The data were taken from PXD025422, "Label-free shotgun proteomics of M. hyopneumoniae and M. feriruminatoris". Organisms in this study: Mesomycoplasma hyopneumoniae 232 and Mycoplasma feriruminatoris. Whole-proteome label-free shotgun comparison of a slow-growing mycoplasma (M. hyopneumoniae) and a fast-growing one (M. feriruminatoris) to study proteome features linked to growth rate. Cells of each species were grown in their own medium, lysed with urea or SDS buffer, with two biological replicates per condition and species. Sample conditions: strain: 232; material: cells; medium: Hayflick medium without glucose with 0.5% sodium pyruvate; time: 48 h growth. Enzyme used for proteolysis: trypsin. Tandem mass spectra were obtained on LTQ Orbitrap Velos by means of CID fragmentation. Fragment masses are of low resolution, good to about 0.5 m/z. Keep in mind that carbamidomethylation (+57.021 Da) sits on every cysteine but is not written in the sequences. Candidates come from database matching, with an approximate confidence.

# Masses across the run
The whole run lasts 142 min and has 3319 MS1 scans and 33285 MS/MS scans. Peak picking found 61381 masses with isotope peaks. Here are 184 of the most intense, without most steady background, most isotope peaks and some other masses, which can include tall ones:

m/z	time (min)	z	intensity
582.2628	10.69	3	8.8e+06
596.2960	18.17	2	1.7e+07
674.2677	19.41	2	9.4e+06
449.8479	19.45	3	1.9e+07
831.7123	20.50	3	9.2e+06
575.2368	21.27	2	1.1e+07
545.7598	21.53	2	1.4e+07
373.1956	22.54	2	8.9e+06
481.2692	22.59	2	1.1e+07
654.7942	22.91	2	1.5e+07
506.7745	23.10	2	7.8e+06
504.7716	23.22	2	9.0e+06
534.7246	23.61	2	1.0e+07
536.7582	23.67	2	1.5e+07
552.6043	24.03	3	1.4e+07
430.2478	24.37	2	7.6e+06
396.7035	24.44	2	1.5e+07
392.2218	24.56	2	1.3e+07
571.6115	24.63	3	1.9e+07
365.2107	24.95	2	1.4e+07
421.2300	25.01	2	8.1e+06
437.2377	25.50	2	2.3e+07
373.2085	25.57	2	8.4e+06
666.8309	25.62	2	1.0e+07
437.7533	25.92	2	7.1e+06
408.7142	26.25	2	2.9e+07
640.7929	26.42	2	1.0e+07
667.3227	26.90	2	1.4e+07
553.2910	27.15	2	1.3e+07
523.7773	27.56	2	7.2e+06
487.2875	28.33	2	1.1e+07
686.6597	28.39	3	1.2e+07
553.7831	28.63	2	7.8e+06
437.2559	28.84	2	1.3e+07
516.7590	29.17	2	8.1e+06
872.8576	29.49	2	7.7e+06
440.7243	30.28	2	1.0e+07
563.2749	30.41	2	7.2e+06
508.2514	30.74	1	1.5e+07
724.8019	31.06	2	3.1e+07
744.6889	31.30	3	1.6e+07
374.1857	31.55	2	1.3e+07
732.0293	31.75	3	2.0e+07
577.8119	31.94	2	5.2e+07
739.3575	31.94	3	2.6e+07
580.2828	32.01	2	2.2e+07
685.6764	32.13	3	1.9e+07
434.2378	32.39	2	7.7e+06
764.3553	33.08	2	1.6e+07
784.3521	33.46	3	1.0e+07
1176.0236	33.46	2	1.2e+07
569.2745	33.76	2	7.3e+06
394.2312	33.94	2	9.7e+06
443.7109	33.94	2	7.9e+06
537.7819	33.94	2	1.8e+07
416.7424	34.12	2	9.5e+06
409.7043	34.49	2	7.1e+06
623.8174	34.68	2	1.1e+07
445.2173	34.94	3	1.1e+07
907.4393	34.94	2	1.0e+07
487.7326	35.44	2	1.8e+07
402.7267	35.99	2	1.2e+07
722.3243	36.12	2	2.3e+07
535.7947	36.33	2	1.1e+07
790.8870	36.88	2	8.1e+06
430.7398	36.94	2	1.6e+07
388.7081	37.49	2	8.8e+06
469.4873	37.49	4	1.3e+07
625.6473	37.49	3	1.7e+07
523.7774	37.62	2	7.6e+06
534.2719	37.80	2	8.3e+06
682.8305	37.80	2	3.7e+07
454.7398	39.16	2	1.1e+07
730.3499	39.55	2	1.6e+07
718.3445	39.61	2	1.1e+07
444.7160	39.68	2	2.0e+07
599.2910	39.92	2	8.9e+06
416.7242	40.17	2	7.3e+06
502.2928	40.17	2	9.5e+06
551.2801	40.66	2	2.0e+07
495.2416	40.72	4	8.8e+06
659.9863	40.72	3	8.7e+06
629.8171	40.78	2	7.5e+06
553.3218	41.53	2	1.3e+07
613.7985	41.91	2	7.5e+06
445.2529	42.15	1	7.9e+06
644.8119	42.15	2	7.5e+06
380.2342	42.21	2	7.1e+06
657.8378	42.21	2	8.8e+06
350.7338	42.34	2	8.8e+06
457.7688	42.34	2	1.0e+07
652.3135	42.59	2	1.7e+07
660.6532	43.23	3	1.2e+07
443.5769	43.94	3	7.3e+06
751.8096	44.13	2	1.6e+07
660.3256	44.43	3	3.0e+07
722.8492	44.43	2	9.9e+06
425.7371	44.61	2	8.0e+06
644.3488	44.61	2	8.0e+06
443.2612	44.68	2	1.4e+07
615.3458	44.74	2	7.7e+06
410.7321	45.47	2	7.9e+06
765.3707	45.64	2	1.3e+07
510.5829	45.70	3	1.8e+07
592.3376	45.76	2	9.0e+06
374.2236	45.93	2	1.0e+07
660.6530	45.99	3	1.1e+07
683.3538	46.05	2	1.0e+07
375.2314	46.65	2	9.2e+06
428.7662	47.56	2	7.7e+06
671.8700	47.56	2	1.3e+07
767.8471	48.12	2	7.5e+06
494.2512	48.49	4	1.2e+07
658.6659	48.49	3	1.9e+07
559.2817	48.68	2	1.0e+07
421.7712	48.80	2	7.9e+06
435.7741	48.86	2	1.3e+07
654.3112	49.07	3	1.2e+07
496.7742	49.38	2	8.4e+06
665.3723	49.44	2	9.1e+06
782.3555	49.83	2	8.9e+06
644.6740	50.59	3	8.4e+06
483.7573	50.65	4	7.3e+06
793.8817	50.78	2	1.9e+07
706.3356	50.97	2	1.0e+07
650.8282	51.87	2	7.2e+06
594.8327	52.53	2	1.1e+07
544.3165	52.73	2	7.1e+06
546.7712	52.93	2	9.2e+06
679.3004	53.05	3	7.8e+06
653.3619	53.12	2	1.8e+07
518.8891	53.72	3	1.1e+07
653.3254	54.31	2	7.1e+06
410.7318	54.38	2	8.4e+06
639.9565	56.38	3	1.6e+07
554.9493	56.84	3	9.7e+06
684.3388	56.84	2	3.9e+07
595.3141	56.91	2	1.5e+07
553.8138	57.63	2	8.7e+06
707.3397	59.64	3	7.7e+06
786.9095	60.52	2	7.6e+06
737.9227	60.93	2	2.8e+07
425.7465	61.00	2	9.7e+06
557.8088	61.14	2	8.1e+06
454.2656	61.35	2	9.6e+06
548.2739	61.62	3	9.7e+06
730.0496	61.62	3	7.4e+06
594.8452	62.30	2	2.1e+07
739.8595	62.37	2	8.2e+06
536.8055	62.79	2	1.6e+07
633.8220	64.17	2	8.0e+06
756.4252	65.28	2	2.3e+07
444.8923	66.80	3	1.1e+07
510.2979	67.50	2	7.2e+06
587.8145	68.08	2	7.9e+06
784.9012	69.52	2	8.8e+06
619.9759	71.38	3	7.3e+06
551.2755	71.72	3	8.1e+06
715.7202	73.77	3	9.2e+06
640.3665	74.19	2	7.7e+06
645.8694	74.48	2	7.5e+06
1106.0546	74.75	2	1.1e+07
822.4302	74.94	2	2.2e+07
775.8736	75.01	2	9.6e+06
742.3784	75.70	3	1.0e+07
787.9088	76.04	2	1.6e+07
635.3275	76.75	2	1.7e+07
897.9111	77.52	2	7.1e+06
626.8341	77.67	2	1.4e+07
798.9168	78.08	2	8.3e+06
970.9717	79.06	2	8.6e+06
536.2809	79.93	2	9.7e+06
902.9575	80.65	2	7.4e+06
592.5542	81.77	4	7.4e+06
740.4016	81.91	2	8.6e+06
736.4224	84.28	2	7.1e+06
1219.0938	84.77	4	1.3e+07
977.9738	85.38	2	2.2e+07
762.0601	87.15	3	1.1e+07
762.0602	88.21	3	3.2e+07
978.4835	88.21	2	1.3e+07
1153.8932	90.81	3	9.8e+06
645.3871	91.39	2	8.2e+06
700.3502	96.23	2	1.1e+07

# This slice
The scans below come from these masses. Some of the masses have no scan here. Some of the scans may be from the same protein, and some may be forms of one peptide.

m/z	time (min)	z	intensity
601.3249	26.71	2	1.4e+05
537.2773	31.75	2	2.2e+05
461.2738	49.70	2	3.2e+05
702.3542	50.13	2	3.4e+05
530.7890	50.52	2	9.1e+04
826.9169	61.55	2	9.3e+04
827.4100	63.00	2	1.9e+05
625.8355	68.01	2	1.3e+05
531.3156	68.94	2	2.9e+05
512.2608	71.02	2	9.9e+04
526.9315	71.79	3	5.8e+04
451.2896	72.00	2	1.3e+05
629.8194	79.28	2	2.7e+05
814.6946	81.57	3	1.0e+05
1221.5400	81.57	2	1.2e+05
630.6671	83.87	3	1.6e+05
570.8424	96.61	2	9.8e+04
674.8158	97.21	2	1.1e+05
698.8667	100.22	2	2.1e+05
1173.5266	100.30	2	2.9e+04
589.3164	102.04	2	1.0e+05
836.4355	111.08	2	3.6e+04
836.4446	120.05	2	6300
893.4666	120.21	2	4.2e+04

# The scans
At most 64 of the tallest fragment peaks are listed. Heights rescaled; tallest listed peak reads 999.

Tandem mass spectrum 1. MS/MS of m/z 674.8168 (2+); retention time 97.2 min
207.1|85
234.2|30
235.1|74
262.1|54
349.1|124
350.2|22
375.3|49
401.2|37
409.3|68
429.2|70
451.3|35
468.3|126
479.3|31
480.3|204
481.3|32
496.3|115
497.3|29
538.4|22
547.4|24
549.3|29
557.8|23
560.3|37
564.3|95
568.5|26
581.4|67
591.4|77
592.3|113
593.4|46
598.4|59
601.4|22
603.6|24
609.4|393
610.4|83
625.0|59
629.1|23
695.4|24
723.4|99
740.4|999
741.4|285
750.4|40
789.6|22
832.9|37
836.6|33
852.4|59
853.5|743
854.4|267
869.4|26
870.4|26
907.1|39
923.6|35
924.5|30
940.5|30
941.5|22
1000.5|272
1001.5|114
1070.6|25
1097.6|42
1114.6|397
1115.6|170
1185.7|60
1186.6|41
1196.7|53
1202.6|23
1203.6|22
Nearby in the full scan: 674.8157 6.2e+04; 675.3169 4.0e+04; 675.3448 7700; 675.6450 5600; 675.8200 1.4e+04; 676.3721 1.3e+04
Assigned peaks:
262.1  y2+ +DK
409.3  y3+ +F
480.3  y4+ +A
609.4  y5+ +E
740.4  y6+ +M
853.5  y7+ +L
1000.5  y8+ +F
1114.6  y9+ +N
235.1  b2+ +YA
349.1  b3+ +N
496.3  b4+ +F
869.4  b7+ +LME
940.5  b8+ +A
1202.6  b10+ +FD
1097.6  y9-NH3+
479.3  b4-NH3+
852.4  b7-NH3+
1070.6  b9-NH3+
207.1  a2+
468.3  a4+
592.3  b5-NH3+ or y5-NH3+
723.4  b6-NH3+ or y6-NH3+
350.2  b3+ isotope
481.3  y4+ isotope
497.3  b4+ isotope
610.4  y5+ isotope
741.4  y6+ isotope
854.4  y7+ isotope
941.5  b8+ isotope
1001.5  y8+ isotope
1115.6  y9+ isotope
Top hit: YANFLMEAFDK [99%]
From: PDxFFG protein (mhp165, Q601N7, Mesomycoplasma hyopneumoniae)

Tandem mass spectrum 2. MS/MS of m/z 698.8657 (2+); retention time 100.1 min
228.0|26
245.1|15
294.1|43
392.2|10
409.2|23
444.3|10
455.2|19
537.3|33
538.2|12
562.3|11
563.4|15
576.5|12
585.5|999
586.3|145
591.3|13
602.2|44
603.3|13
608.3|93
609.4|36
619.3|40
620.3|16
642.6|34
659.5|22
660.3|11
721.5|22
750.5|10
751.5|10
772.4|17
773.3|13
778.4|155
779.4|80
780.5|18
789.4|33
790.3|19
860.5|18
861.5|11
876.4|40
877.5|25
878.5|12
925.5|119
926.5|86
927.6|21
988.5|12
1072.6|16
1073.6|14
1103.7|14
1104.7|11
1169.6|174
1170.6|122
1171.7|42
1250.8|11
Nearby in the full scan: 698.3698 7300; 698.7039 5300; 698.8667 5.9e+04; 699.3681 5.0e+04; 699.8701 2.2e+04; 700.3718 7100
Assigned peaks:
294.1  y2+ +FK
409.2  y3+ +D
537.3  y4+ +Q
608.3  y5+ +A
721.5  y6+ +I
778.4  y7+ +G
925.5  y8+ +F
1169.6  y10+ +PF
585.5  y10++
642.6  y11++ +N
228.0  b2+ +LN
619.3  b5+ +PFF
789.4  b7+ +GI
988.5  b9+ +AQ
602.2  b5-NH3+
538.2  y4+ isotope
603.3  b5-NH3+ isotope
609.4  y5+ isotope
620.3  b5+ isotope
779.4  y7+ isotope
790.3  b7+ isotope
926.5  y8+ isotope
1170.6  y10+ isotope
Top hit: LNPFFGIAQDFK [99%]
From: PDxFFG protein (mhp165, Q601N7, Mesomycoplasma hyopneumoniae)

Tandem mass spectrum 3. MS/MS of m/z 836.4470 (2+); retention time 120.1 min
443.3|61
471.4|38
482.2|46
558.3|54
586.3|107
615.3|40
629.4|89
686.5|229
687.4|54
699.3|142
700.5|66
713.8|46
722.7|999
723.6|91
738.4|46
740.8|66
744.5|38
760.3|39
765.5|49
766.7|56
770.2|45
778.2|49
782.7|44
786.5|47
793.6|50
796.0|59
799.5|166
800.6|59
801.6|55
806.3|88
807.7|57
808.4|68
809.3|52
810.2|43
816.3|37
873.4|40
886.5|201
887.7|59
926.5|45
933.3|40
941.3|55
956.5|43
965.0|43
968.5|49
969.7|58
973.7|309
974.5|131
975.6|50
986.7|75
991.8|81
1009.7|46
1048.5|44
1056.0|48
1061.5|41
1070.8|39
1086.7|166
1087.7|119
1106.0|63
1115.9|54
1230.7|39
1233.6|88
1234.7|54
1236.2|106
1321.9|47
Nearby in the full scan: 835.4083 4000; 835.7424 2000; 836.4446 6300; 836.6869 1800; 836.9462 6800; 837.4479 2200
Assigned peaks:
482.2  y4+
629.4  y5+ +F
686.5  y6+ +G
799.5  y7+ +I
886.5  y8+ +S
973.7  y9+ +S
1086.7  y10+ +L
1233.6  y11+ +F
722.7  y13++ +PL
586.3  b5+
699.3  b6+ +L
786.5  b7+ +S
873.4  b8+ +S
986.7  b9+ +I
1321.9  b12+ +GFM
956.5  y9-NH3+
558.3  a5+
687.4  y6+ isotope
700.5  b6+ isotope
800.6  y7+ isotope
887.7  y8+ isotope
974.5  y9+ isotope
1087.7  y10+ isotope
1234.7  y11+ isotope
Top hit: IDPLFLSSIGFMGFK [99%]
From: PDxFFG protein (mhp165, Q601N7, Mesomycoplasma hyopneumoniae)

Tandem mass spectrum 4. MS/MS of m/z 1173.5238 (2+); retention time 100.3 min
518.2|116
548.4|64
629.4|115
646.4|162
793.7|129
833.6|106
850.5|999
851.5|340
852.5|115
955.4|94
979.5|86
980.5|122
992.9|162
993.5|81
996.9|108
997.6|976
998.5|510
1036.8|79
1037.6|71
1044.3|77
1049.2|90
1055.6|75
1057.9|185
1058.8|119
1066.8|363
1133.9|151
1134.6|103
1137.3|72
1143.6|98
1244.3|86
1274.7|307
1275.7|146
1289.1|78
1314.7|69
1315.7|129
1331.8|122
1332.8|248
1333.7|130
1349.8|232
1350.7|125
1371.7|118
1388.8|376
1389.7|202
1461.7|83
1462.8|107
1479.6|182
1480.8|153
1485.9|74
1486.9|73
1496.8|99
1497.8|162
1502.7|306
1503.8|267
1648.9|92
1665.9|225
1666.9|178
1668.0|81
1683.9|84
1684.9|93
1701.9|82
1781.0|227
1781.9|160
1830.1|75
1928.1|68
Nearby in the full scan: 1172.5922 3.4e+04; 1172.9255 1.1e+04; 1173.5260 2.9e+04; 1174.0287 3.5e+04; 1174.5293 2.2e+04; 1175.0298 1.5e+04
Assigned peaks:
518.2  y4+
646.4  y5+ +Q
793.7  y6+ +F
850.5  y7+ +G
997.6  y8+ +F
1274.7  y10+ +NY
1388.8  y11+ +N
1502.7  y12+ +N
1665.9  y13+ +Y
833.6  y13++
1781.0  y14+ +D
1928.1  y15+ +F
1066.8  y17++ +FG
1349.8  b11+
1496.8  b12+ +F
629.4  y5-NH3+
979.5  y8-H2O+
980.5  y8-NH3+
1143.6  y9-NH3+
1371.7  y11-NH3+
1485.9  y12-NH3+
1648.9  y13-NH3+
548.4  b5-H2O+
1055.6  b9-NH3+
1331.8  b11-H2O+
1683.9  b14-NH3+
851.5  y7+ isotope
998.5  y8+ isotope
1275.7  y10+ isotope
1350.7  b11+ isotope
1389.7  y11+ isotope
1486.9  y12-NH3+ isotope
1503.8  y12+ isotope
1666.9  y13+ isotope
1684.9  b14-NH3+ isotope
1781.9  y14+ isotope
Top hit: TLFGFDYNNNYFGFQNEQK [99%]
From: PDxFFG protein (mhp165, Q601N7, Mesomycoplasma hyopneumoniae)

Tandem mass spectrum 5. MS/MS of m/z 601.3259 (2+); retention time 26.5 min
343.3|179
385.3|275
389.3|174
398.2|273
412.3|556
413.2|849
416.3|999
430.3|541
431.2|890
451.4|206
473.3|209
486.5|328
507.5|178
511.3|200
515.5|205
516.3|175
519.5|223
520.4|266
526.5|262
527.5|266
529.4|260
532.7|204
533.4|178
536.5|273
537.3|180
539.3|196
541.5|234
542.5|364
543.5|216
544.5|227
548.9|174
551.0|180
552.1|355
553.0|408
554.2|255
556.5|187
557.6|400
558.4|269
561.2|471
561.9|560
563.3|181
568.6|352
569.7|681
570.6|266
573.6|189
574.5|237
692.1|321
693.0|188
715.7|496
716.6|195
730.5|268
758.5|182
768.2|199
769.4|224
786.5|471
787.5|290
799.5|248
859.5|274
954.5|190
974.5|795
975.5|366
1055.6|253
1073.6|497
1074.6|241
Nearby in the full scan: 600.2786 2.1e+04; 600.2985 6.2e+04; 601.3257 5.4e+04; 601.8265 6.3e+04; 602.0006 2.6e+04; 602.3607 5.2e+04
Assigned peaks:
416.3  y4+
529.4  y5+ +L
730.5  y7+ +NS
859.5  y8+ +E
430.3  y8++
974.5  y9+ +D
1073.6  y10+ +V
343.3  b3+ +KVD
786.5  b7+
954.5  b9+ +PA
1055.6  b10+ +T
769.4  b7-NH3+
787.5  b7+ isotope
975.5  y9+ isotope
1074.6  y10+ isotope
Top hit: KVDENSLPATK [95%]
From: PDxFFG protein (mhp165, Q601N7, Mesomycoplasma hyopneumoniae)

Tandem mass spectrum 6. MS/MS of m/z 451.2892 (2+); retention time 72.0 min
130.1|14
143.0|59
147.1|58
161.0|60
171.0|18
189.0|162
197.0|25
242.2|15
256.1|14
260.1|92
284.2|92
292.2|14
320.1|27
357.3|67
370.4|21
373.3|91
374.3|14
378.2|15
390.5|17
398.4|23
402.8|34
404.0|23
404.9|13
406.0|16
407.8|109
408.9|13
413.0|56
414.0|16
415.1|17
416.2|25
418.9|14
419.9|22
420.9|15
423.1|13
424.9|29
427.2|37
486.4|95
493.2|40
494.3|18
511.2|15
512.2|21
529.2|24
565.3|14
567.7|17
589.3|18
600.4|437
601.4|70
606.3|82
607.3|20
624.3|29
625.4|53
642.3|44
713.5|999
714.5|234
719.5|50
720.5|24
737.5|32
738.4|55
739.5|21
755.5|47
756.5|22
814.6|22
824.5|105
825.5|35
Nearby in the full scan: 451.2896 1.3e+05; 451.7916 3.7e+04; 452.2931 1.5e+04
Assigned peaks:
147.1  y1+ +K
260.1  y2+ +L
373.3  y3+ +L
486.4  y4+ +L
600.4  y5+ +N
713.5  y6+ +L
357.3  y6++
814.6  y7+ +T
407.8  y7++
189.0  b2+ +ST
416.2  b4+ +LN
529.2  b5+ +L
642.3  b6+ +L
755.5  b7+ +L
284.2  b3-H2O+
512.2  b5-NH3+
624.3  b6-H2O+
625.4  b6-NH3+
737.5  b7-H2O+
738.4  b7-NH3+
161.0  a2+
374.3  y3+ isotope
601.4  y5+ isotope
714.5  y6+ isotope
739.5  b7-NH3+ isotope
756.5  b7+ isotope
Top hit: STLNLLLK [99%]
From: PDxFFG protein (mhp165, Q601N7, Mesomycoplasma hyopneumoniae)

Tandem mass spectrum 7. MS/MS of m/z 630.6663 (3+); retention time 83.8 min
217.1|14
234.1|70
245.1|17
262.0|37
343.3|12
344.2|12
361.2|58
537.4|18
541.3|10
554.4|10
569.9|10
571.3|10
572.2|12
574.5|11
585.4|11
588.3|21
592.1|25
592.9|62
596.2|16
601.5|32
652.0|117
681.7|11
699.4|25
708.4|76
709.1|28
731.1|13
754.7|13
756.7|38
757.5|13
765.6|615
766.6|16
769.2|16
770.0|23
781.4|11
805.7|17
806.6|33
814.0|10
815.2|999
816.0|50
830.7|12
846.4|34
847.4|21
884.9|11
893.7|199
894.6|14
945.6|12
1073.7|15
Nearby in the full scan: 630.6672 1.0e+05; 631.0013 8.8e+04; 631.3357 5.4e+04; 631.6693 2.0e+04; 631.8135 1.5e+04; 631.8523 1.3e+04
Assigned peaks:
699.4  y7+
846.4  y8+ +F
601.5  y12++
652.0  y13++ +T
708.4  y14++ +L
765.6  y15++ +N
815.2  y16++ +V
262.0  b2+ +NF
361.2  b3+ +V
588.3  b5+ +NL
234.1  a2+
847.4  y8+ isotope
Top hit: NFVNLTQGAVFASSHLGK [99%]
From: PDxFFG protein (mhp165, Q601N7, Mesomycoplasma hyopneumoniae)

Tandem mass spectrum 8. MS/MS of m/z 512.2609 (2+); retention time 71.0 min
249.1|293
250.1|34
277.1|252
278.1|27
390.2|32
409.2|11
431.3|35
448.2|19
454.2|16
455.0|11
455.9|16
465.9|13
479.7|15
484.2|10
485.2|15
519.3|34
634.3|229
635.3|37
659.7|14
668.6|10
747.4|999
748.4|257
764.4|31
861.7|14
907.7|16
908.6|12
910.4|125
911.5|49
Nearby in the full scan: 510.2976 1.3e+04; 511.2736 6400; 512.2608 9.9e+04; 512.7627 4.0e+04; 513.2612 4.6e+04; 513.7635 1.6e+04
Assigned peaks:
448.2  y3+ +WDK
519.3  y4+ +A
634.3  y5+ +D
747.4  y6+ +L
910.4  y7+ +Y
277.1  b2+ +IY
390.2  b3+ +L
431.3  y3-NH3+
249.1  a2+
635.3  y5+ isotope
748.4  y6+ isotope
911.5  y7+ isotope
Top hit: IYLDAWDK [99%]
From: PDxFFG protein (mhp165, Q601N7, Mesomycoplasma hyopneumoniae)

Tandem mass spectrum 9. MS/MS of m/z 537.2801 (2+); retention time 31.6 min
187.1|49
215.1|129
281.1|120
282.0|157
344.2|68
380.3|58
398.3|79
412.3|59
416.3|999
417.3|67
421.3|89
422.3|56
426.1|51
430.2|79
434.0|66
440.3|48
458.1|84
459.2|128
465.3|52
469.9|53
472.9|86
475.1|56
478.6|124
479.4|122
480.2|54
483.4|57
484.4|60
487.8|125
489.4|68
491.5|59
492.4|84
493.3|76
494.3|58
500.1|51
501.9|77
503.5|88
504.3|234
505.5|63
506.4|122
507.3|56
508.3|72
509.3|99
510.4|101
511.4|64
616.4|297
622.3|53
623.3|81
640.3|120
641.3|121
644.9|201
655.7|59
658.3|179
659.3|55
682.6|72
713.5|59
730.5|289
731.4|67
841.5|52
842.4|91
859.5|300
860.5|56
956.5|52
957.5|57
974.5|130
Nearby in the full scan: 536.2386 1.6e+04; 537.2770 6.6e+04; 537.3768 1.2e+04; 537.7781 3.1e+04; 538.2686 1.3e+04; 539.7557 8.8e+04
Relative to scan 5, this peptide measures about 128.09 Da lighter. The peaks in common include that scan's y4+, y7+, y8+ and y9+. Shifted by that mass: scan 5's b3+ to 215.1 (b2+ here), b7+ to 658.3 (b6+ here).
Assigned peaks:
416.3  y4+
616.4  y6+ +SL
730.5  y7+ +N
859.5  y8+ +E
974.5  y9+ +D
487.8  y9++
215.1  b2+ +VD
344.2  b3+ +E
458.1  b4+ +N
658.3  b6+ +SL
398.3  y4-H2O+
713.5  y7-NH3+
841.5  y8-H2O+
842.4  y8-NH3+
421.3  y8-H2O++
956.5  y9-H2O+
957.5  y9-NH3+
440.3  b4-H2O+
640.3  b6-H2O+
641.3  b6-NH3+
187.1  a2+
417.3  y4+ isotope
659.3  b6+ isotope
731.4  y7+ isotope
860.5  y8+ isotope
Top hit: VDENSLPATK [99%]
From: PDxFFG protein (mhp165, Q601N7, Mesomycoplasma hyopneumoniae)

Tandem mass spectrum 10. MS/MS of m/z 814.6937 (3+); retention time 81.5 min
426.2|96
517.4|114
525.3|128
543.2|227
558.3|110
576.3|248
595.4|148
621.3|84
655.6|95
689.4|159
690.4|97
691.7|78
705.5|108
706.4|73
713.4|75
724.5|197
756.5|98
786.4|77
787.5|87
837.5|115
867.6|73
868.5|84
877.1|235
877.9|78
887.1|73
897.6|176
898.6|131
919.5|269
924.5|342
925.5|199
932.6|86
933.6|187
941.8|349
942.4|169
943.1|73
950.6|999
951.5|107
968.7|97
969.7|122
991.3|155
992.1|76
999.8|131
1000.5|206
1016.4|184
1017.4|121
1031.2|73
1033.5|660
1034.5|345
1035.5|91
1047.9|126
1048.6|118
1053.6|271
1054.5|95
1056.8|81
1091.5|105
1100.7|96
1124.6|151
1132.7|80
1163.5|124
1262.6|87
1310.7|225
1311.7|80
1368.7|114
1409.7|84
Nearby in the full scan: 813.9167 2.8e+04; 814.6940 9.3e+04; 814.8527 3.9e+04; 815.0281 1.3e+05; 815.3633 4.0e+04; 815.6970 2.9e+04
Assigned peaks:
576.3  y5+
689.4  y6+ +L
1033.5  y9+ +NDD
517.4  y9++
1132.7  y10+ +V
877.1  y15++
950.6  y16++ +F
1056.8  y18++ +LV
543.2  b5+
1163.5  b10+
1310.7  b11+ +F
1409.7  b12+ +V
705.5  b12++
786.4  y7-H2O+
1016.4  y9-NH3+
426.2  b4-H2O+
525.3  b5-H2O+
787.5  b7-H2O+ or y7-NH3+
919.5  y8+ or b8+
991.3  b17++ or y17-H2O++
1017.4  y9-NH3+ isotope
1034.5  y9+ isotope
1311.7  b11+ isotope
Top hit: ENSLVFDNEDFVNDDLNNSNK [99%]
From: PDxFFG protein (mhp165, Q601N7, Mesomycoplasma hyopneumoniae)

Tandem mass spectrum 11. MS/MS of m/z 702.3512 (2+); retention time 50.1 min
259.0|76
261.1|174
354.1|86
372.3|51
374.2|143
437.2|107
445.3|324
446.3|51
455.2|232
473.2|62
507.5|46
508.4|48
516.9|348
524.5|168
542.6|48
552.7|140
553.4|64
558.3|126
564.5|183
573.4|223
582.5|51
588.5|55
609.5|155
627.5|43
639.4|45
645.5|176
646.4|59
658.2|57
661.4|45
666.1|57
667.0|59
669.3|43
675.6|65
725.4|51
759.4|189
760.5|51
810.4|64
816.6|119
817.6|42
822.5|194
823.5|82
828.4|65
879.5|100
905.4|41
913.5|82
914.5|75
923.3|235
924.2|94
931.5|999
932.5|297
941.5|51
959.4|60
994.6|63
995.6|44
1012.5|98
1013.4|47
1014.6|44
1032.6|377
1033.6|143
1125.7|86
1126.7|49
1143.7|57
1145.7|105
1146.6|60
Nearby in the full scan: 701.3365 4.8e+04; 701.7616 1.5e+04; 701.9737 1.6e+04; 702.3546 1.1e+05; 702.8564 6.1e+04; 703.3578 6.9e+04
Assigned peaks:
261.1  y2+ +NK
374.2  y3+ +I
445.3  y4+ +A
558.3  y5+ +L
645.5  y6+ +S
816.6  y8+ +GN
931.5  y9+ +N(deam)
1032.6  y10+ +T
516.9  y10++
1145.7  y11+ +L
573.4  y11++
259.0  b2+ +EE
372.3  b3+ +L
473.2  b4+ +T
959.4  b9+
1143.7  b11+ +AI
627.5  y6-H2O+
913.5  y9-H2O+
564.5  y11-H2O++
354.1  b3-H2O+
455.2  b4-H2O+
828.4  b8-H2O+
941.5  b9-H2O+
1012.5  b10-H2O+
759.4  y7+ or b7+
446.3  y4+ isotope
646.4  y6+ isotope
817.6  y8+ isotope
932.5  y9+ isotope
1033.6  y10+ isotope
1146.6  y11+ isotope
Top hit: EELTN(deam)GNSLAINK [90%] or EELTNGN(deam)SLAINK [10%]
The peaks do not settle the modification site.
From: PDxFFG protein (mhp165, Q601N7, Mesomycoplasma hyopneumoniae)

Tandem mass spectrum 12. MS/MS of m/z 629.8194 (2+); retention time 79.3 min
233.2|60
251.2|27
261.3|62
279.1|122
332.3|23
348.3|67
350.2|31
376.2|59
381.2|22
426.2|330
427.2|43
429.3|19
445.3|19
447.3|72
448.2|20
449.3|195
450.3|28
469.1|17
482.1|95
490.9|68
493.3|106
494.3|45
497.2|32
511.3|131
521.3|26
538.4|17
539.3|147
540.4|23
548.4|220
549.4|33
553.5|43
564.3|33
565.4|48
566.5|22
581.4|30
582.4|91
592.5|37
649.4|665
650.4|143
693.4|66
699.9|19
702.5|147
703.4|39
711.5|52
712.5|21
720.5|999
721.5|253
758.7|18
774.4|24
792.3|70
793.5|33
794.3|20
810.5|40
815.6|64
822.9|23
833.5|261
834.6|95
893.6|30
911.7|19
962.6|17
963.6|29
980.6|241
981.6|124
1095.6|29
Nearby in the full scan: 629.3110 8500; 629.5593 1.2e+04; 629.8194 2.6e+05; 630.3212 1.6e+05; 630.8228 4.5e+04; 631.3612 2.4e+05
Assigned peaks:
261.3  y3+ +GGK
348.3  y4+ +S
449.3  y5+ +T
548.4  y6+ +V
649.4  y7+ +T
720.5  y8+ +A
833.5  y9+ +L
980.6  y10+ +F
490.9  y10++
1095.6  y11+ +D
279.1  b2+ +YD
426.2  b3+ +F
539.3  b4+ +L
711.5  b6+ +AT
810.5  b7+ +V
702.5  y8-H2O+
815.6  y9-H2O+
963.6  y10-NH3+
482.1  y10-H2O++
521.3  b4-H2O+
693.4  b6-H2O+
893.6  b8-H2O+
251.2  a2+
511.3  a4+
582.4  a5+
427.2  b3+ isotope
450.3  y5+ isotope
540.4  b4+ isotope
549.4  y6+ isotope
650.4  y7+ isotope
712.5  b6+ isotope
721.5  y8+ isotope
834.6  y9+ isotope
981.6  y10+ isotope
Top hit: YDFLATVTSGGK [99%]
From: PDxFFG protein (mhp165, Q601N7, Mesomycoplasma hyopneumoniae)

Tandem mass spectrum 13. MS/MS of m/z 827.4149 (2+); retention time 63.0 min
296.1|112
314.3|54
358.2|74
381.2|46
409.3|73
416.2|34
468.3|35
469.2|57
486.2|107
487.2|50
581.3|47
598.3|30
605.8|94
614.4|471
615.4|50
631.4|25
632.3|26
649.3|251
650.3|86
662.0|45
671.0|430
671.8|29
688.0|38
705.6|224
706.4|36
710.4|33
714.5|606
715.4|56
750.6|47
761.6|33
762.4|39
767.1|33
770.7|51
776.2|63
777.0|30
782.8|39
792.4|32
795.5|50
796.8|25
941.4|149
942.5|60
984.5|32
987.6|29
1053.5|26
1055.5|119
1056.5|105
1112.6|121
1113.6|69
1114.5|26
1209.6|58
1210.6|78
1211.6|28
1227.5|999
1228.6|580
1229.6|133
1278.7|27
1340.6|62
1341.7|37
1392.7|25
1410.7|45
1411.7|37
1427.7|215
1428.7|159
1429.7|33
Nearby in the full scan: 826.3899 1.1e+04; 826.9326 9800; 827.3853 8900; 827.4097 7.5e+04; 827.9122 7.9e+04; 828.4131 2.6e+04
Assigned peaks:
358.2  y3+ +NPK
486.2  y4+ +Q
649.3  y5+ +Y
941.4  y7+ +EY
1055.5  y8+ +N
1112.6  y9+ +G
1227.5  y10+ +N(deam)
614.4  y10++
1340.6  y11+ +I
671.0  y11++
1427.7  y12+ +S
714.5  y12++
314.3  b3+ +LIS
1410.7  b12+
468.3  y4-H2O+
469.2  y4-NH3+
631.4  y5-H2O+
632.3  y5-NH3+
705.6  y12-H2O++
296.1  b3-H2O+
409.3  b4-H2O+
581.3  b6-H2O+
987.6  b9-H2O+
1278.7  b11-H2O+
1392.7  b12-H2O+
650.3  y5+ isotope
942.5  y7+ isotope
1113.6  y9+ isotope
1228.6  y10+ isotope
1341.7  y11+ isotope
1411.7  b12+ isotope
1428.7  y12+ isotope
Top hit: LISIN(deam)GNEYYQNPK [45%] or LISINGN(deam)EYYQNPK [45%]
The peaks do not settle the modification site.
From: PDxFFG protein (mhp165, Q601N7, Mesomycoplasma hyopneumoniae)

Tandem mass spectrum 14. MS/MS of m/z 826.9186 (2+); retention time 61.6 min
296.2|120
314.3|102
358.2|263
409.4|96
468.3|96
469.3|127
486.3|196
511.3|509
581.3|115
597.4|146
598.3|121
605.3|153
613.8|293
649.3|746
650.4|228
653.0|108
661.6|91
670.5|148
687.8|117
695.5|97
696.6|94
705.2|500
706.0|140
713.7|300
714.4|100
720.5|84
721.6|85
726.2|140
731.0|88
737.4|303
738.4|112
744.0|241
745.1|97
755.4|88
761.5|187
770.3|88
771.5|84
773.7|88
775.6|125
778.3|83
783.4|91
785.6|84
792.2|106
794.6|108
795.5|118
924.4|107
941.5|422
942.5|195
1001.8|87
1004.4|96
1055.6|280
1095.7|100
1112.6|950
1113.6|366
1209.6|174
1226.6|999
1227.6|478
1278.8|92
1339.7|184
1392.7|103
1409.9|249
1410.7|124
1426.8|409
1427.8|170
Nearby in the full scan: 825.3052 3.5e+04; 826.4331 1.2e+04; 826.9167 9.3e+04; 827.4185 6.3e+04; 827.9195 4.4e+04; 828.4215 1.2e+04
Assigned peaks:
358.2  y3+ +NPK
486.3  y4+ +Q
649.3  y5+ +Y
941.5  y7+ +EY
1055.6  y8+ +N
1112.6  y9+ +G
1226.6  y10+ +N
1339.7  y11+ +I
670.5  y11++
1426.8  y12+ +S
314.3  b3+ +LIS
1004.4  b9+
1409.9  b12+ +YQN
468.3  y4-H2O+
469.3  y4-NH3+
924.4  y7-NH3+
1209.6  y10-NH3+
296.2  b3-H2O+
409.4  b4-H2O+
581.3  b6-NH3+
695.5  b7-NH3+
1278.8  b11-NH3+
1392.7  b12-NH3+
650.4  y5+ isotope
942.5  y7+ isotope
1113.6  y9+ isotope
1227.6  y10+ isotope
1410.7  b12+ isotope
1427.8  y12+ isotope
Top hit: LISINGNEYYQNPK [99%]
From: PDxFFG protein (mhp165, Q601N7, Mesomycoplasma hyopneumoniae)

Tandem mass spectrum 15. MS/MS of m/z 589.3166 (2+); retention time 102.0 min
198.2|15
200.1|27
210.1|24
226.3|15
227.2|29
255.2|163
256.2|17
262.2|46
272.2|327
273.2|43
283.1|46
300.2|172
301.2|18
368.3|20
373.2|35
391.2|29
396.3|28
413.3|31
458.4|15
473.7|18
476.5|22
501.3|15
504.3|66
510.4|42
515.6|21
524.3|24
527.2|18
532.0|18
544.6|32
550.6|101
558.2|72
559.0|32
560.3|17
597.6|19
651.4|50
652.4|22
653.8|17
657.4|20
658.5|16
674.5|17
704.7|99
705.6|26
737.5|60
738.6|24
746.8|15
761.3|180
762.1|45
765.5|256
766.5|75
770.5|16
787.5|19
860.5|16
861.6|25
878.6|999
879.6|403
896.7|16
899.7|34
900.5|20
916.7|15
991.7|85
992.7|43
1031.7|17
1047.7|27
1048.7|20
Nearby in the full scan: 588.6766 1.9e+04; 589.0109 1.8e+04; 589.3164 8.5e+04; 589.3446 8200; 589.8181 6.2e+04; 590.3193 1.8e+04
Assigned peaks:
262.2  y2+ +DK
391.2  y3+ +E
504.3  y4+ +L
651.4  y5+ +F
765.5  y6+ +N
878.6  y7+ +L
991.7  y8+ +I
300.2  b2+ +WI
413.3  b3+ +L
787.5  b6+ +NFL
373.2  y3-H2O+
861.6  y7-NH3+
396.3  b3-NH3+
510.4  b4-NH3+
899.7  b7-NH3+
272.2  a2+
652.4  y5+ isotope
766.5  y6+ isotope
879.6  y7+ isotope
900.5  b7-NH3+ isotope
992.7  y8+ isotope
Top hit: WILNFLEDK [99%]
From: PDxFFG protein (mhp165, Q601N7, Mesomycoplasma hyopneumoniae)

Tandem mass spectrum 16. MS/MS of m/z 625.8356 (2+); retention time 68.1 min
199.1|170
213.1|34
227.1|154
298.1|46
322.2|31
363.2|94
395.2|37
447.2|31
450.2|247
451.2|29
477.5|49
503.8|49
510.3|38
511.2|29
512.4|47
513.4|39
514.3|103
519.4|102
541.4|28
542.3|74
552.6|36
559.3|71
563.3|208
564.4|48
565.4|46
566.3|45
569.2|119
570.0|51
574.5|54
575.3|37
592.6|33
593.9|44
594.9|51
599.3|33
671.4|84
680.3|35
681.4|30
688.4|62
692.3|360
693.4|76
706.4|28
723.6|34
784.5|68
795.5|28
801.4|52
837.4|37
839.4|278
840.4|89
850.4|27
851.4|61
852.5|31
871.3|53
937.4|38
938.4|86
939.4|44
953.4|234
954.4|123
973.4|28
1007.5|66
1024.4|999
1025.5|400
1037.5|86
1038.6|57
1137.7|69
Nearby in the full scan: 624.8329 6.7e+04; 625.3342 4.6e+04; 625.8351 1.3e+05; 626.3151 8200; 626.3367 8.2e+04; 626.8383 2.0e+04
Assigned peaks:
363.2  y3+ +SEK
450.2  y4+ +S
563.3  y5+ +I
692.3  y6+ +E
839.4  y7+ +F
953.4  y8+ +N
1024.4  y9+ +A
1137.7  y10+ +L
569.2  y10++
227.1  b2+ +LL
298.1  b3+ +A
559.3  b5+ +NF
688.4  b6+ +E
801.4  b7+ +I
1007.5  y9-NH3+
395.2  b4-NH3+
542.3  b5-NH3+
671.4  b6-NH3+
784.5  b7-NH3+
871.3  b8-NH3+
199.1  a2+
451.2  y4+ isotope
564.4  y5+ isotope
693.4  y6+ isotope
840.4  y7+ isotope
954.4  y8+ isotope
1025.5  y9+ isotope
Top hit: LLANFEISSEK [99%]
From: PDxFFG protein (mhp165, Q601N7, Mesomycoplasma hyopneumoniae)

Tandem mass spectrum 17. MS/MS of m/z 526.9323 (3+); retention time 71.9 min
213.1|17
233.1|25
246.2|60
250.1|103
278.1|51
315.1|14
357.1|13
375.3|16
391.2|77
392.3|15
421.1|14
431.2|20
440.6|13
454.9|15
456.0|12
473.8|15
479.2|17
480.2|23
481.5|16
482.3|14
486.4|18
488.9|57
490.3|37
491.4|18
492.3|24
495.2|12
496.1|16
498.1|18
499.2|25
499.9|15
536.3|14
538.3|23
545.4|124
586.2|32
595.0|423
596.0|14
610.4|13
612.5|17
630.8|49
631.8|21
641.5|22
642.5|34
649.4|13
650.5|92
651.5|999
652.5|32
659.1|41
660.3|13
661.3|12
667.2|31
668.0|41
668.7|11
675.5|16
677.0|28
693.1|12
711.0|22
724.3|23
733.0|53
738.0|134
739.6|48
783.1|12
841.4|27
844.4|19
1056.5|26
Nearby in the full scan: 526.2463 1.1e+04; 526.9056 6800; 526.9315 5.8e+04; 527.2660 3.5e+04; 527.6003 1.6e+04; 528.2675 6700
Assigned peaks:
246.2  y2+ +VK
724.3  y6+
545.4  y9++ +LDH
595.0  y10++ +V
651.5  y11++ +L
733.0  y12++ +Y
278.1  b2+ +NY
391.2  b3+ +L
250.1  a2+
392.3  b3+ isotope
Top hit: NYLVLDHSEFDVK [99%]
From: PDxFFG protein (mhp165, Q601N7, Mesomycoplasma hyopneumoniae)

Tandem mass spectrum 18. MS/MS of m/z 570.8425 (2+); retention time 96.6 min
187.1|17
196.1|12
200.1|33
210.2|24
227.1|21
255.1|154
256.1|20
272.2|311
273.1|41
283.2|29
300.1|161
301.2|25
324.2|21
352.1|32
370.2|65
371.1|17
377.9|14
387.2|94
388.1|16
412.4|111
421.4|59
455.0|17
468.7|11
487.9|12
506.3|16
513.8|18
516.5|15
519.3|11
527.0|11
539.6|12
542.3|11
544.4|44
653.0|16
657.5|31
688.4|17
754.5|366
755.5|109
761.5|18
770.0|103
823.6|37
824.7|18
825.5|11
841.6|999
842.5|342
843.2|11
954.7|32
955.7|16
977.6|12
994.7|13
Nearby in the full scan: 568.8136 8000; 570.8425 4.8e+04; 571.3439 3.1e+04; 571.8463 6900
Assigned peaks:
544.4  y5+
657.5  y6+ +L
754.5  y7+ +P
841.6  y8+ +S
421.4  y8++
954.7  y9+ +I
300.1  b2+ +WI
387.2  b3+ +S
823.6  y8-H2O+
412.4  y8-H2O++
283.2  b2-NH3+
272.2  a2+
388.1  b3+ isotope
755.5  y7+ isotope
824.7  y8-H2O+ isotope
842.5  y8+ isotope
955.7  y9+ isotope
Top hit: WISPLGNLLK [95%]
From: PDxFFG protein (mhp165, Q601N7, Mesomycoplasma hyopneumoniae)

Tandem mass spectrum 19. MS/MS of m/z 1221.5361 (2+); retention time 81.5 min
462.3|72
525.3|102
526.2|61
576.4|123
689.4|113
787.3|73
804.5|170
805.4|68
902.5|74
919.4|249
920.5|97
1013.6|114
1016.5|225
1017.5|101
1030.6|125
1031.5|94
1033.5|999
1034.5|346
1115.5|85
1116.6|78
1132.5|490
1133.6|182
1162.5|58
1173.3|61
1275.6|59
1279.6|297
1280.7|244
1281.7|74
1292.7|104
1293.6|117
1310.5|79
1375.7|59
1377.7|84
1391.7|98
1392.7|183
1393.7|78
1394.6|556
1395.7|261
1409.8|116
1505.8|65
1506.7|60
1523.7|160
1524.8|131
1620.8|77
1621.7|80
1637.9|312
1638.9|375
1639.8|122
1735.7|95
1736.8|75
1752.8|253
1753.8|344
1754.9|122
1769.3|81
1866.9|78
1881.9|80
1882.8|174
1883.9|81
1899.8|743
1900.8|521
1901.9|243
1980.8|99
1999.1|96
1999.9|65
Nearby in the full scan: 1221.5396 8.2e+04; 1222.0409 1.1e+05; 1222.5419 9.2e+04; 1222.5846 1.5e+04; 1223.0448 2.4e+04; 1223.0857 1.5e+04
Same neutral mass as scan 10, at another charge and at about the same time. The peaks in common include scan 10's b11+, b12+, y5+, y6+, y9+ and y10+.
Assigned peaks:
462.3  y4+
576.4  y5+ +N
689.4  y6+ +L
804.5  y7+ +D
1033.5  y9+ +ND
1132.5  y10+ +V
1279.6  y11+ +F
1394.6  y12+ +D
1637.9  y14+ +NE
1752.8  y15+ +D
1899.8  y16+ +F
1999.1  y17+ +V
805.4  b7+
1310.5  b11+
1409.8  b12+ +V
1638.9  b14+ +ND
1753.8  b15+ +D
1866.9  b16+ +L
1980.8  b17+ +N
1016.5  y9-NH3+
1115.5  y10-NH3+
1377.7  y12-NH3+
1881.9  y16-H2O+
1882.8  y16-NH3+
525.3  b5-H2O+
1030.6  b9-H2O+
1292.7  b11-H2O+
1293.6  b11-NH3+
1391.7  b12-H2O+
1392.7  b12-NH3+
919.4  y8+ or b8+
1523.7  y13+ or b13+
1735.7  b15-H2O+ or y15-NH3+
1017.5  y9-NH3+ isotope
1034.5  y9+ isotope
1133.6  y10+ isotope
1280.7  y11+ isotope
1393.7  b12-NH3+ isotope
1395.7  y12+ isotope
1639.8  b14+ isotope
1754.9  b15+ isotope
1883.9  y16-NH3+ isotope
1900.8  y16+ isotope
1999.9  y17+ isotope
Top hit: ENSLVFDNEDFVNDDLNNSNK [99%]
From: PDxFFG protein (mhp165, Q601N7, Mesomycoplasma hyopneumoniae)

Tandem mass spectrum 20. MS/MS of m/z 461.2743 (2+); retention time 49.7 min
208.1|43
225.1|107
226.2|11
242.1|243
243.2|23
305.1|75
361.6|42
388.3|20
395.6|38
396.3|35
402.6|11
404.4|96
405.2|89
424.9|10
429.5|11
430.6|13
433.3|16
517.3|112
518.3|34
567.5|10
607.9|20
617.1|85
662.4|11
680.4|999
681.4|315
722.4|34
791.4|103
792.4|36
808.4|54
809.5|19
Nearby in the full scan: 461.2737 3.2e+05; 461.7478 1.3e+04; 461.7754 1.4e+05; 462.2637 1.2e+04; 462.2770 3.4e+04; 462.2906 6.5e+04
Assigned peaks:
305.1  y3+ +GTK
404.4  y4+ +V
517.3  y5+ +L
680.4  y6+ +Y
808.4  y7+ +Q
242.1  b2+ +LQ
405.2  b3+ +Y
518.3  b4+ +L
662.4  y6-H2O+
791.4  y7-NH3+
225.1  b2-NH3+
681.4  y6+ isotope
792.4  y7-NH3+ isotope
809.5  y7+ isotope
Top hit: LQYLVGTK [99%]
From: PDxFFG protein (mhp165, Q601N7, Mesomycoplasma hyopneumoniae)

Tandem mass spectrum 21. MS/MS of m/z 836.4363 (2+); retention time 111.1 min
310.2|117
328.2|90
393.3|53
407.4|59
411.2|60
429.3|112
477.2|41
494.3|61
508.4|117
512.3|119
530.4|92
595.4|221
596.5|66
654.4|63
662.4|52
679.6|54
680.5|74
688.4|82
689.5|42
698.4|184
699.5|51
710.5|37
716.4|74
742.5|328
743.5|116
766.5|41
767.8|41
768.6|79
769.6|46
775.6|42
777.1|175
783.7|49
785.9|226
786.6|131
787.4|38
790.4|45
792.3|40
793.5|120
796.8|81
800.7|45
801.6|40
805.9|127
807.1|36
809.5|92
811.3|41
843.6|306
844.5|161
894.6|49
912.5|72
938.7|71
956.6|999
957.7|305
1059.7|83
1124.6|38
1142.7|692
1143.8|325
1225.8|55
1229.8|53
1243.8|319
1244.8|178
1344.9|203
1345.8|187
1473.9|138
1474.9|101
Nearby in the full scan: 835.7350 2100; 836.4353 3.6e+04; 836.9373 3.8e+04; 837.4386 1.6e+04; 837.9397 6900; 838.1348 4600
Assigned peaks:
407.4  y3+ +FLK
508.4  y4+ +T
595.4  y5+ +S
742.5  y6+ +F
843.6  y7+ +T
956.6  y8+ +L
1142.7  y9+ +W
1243.8  y10+ +T
1344.9  y11+ +T
1473.9  y12+ +E
785.9  y13++ +P
328.2  b3+ +TPE
429.3  b4+ +T
530.4  b5+ +T
716.4  b6+ +W
938.7  y8-H2O+
1225.8  y10-H2O+
777.1  y13-H2O++
310.2  b3-H2O+
411.2  b4-H2O+
512.3  b5-H2O+
698.4  b6-H2O+
912.5  b8-H2O+
1059.7  b9-H2O+
688.4  a6+
596.5  y5+ isotope
699.5  b6-H2O+ isotope
743.5  y6+ isotope
844.5  y7+ isotope
957.7  y8+ isotope
1143.8  y9+ isotope
1244.8  y10+ isotope
1345.8  y11+ isotope
1474.9  y12+ isotope
Top hit: TPETTWLTFSTFLK [99%]
From: PDxFFG protein (mhp165, Q601N7, Mesomycoplasma hyopneumoniae)

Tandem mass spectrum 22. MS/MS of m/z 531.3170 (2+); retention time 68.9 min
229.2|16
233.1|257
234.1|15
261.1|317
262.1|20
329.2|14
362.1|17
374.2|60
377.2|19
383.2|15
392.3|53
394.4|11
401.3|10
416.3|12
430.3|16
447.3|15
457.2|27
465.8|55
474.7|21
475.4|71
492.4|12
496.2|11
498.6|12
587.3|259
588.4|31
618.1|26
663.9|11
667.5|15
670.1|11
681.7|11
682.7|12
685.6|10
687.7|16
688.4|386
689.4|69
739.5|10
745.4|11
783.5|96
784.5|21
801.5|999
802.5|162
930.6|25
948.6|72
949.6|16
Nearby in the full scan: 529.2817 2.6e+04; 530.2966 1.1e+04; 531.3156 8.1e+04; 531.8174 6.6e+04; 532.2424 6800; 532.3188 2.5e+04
Assigned peaks:
587.3  y5+
688.4  y6+ +T
801.5  y7+ +L
948.6  y8+ +F
474.7  y8++
261.1  b2+ +IF
374.2  b3+ +L
475.4  b4+ +T
783.5  y7-H2O+
392.3  y7-H2O++
930.6  y8-H2O+
465.8  y8-H2O++
457.2  b4-H2O+
233.1  a2+
588.4  y5+ isotope
689.4  y6+ isotope
802.5  y7+ isotope
949.6  y8+ isotope
Top hit: IFLTPITEK [90%]
From: PDxFFG protein (mhp165, Q601N7, Mesomycoplasma hyopneumoniae)

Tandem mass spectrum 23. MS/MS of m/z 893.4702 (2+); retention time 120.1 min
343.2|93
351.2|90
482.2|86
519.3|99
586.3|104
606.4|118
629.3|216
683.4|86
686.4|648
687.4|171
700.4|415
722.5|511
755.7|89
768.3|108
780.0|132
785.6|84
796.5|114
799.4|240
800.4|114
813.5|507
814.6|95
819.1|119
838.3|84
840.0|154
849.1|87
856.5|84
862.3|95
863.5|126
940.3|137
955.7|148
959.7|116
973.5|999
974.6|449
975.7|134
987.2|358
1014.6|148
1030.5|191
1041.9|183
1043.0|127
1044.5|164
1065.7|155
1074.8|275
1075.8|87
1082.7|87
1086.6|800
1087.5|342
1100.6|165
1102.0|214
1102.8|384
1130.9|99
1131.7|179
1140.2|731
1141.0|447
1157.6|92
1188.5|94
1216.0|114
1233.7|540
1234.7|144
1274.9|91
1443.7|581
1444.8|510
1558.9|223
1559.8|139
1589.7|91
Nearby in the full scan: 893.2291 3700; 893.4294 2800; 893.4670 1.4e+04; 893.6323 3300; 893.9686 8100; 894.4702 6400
Against scan 3, this peptide measures about 114.05 Da heavier. Recurring here: that scan's y4+, y5+, y6+, y7+, y9+, y10+, y11+ and y13++. Moved by the same mass: that scan's b5+ to 700.4 (b6+ here), b6+ to 813.5 (b7+ here), b9+ to 1100.6 (b10+ here).
Assigned peaks:
351.2  y3+ +GFK
482.2  y4+ +M
629.3  y5+ +F
686.4  y6+ +G
799.4  y7+ +I
973.5  y9+ +SS
1086.6  y10+ +L
1233.7  y11+ +F
1443.7  y13+ +PL
722.5  y13++
1558.9  y14+ +D
780.0  y14++
343.2  b3+ +NID
700.4  b6+ +PLF
813.5  b7+ +L
1100.6  b10+ +SSI
1157.6  b11+ +G
683.4  b6-NH3+
796.5  b7-NH3+
1082.7  b10-H2O+
785.6  a7+
687.4  y6+ isotope
800.4  y7+ isotope
814.6  b7+ isotope
974.6  y9+ isotope
1087.5  y10+ isotope
1234.7  y11+ isotope
1444.8  y13+ isotope
1559.8  y14+ isotope
Top hit: NIDPLFLSSIGFMGFK [99%]
From: PDxFFG protein (mhp165, Q601N7, Mesomycoplasma hyopneumoniae)

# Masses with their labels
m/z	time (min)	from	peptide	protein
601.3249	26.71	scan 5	KVDENSLPATK	mhp165
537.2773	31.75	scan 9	VDENSLPATK	mhp165
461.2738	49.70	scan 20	LQYLVGTK	mhp165
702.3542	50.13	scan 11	EELTN(deam)GNSLAINK (site uncertain)	mhp165
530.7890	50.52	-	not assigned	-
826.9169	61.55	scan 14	LISINGNEYYQNPK	mhp165
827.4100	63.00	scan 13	LISIN(deam)GNEYYQNPK (site uncertain)	mhp165
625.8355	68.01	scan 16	LLANFEISSEK	mhp165
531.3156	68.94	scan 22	IFLTPITEK	mhp165
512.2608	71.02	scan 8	IYLDAWDK	mhp165
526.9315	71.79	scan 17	NYLVLDHSEFDVK	mhp165
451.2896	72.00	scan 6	STLNLLLK	mhp165
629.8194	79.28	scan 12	YDFLATVTSGGK	mhp165
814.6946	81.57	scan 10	ENSLVFDNEDFVNDDLNNSNK	mhp165
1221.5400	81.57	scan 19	ENSLVFDNEDFVNDDLNNSNK	mhp165
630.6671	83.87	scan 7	NFVNLTQGAVFASSHLGK	mhp165
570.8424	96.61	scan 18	WISPLGNLLK	mhp165
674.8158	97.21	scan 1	YANFLMEAFDK	mhp165
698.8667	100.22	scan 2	LNPFFGIAQDFK	mhp165
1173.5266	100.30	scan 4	TLFGFDYNNNYFGFQNEQK	mhp165
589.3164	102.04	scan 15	WILNFLEDK	mhp165
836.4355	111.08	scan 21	TPETTWLTFSTFLK	mhp165
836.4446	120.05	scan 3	IDPLFLSSIGFMGFK	mhp165
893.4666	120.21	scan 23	NIDPLFLSSIGFMGFK	mhp165

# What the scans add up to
- Scans 1, 2, 3, 4, 5, 6, 7, 8, 9, 10, 11, 12, 13, 14, 15, 16, 17, 18, 19, 20, 21, 22 and 23: 21 peptides of PDxFFG protein (mhp165, Q601N7, Mesomycoplasma hyopneumoniae). These scans cover residues 1048-1060, 1065-1073, 1192-1248, 1256-1265, 1280-1291, 1305-1331, 1414-1424, 1432-1450, 1458-1473, 1478-1488, 1500-1534, 1540-1548 and 1560-1567 of its 2047 residues.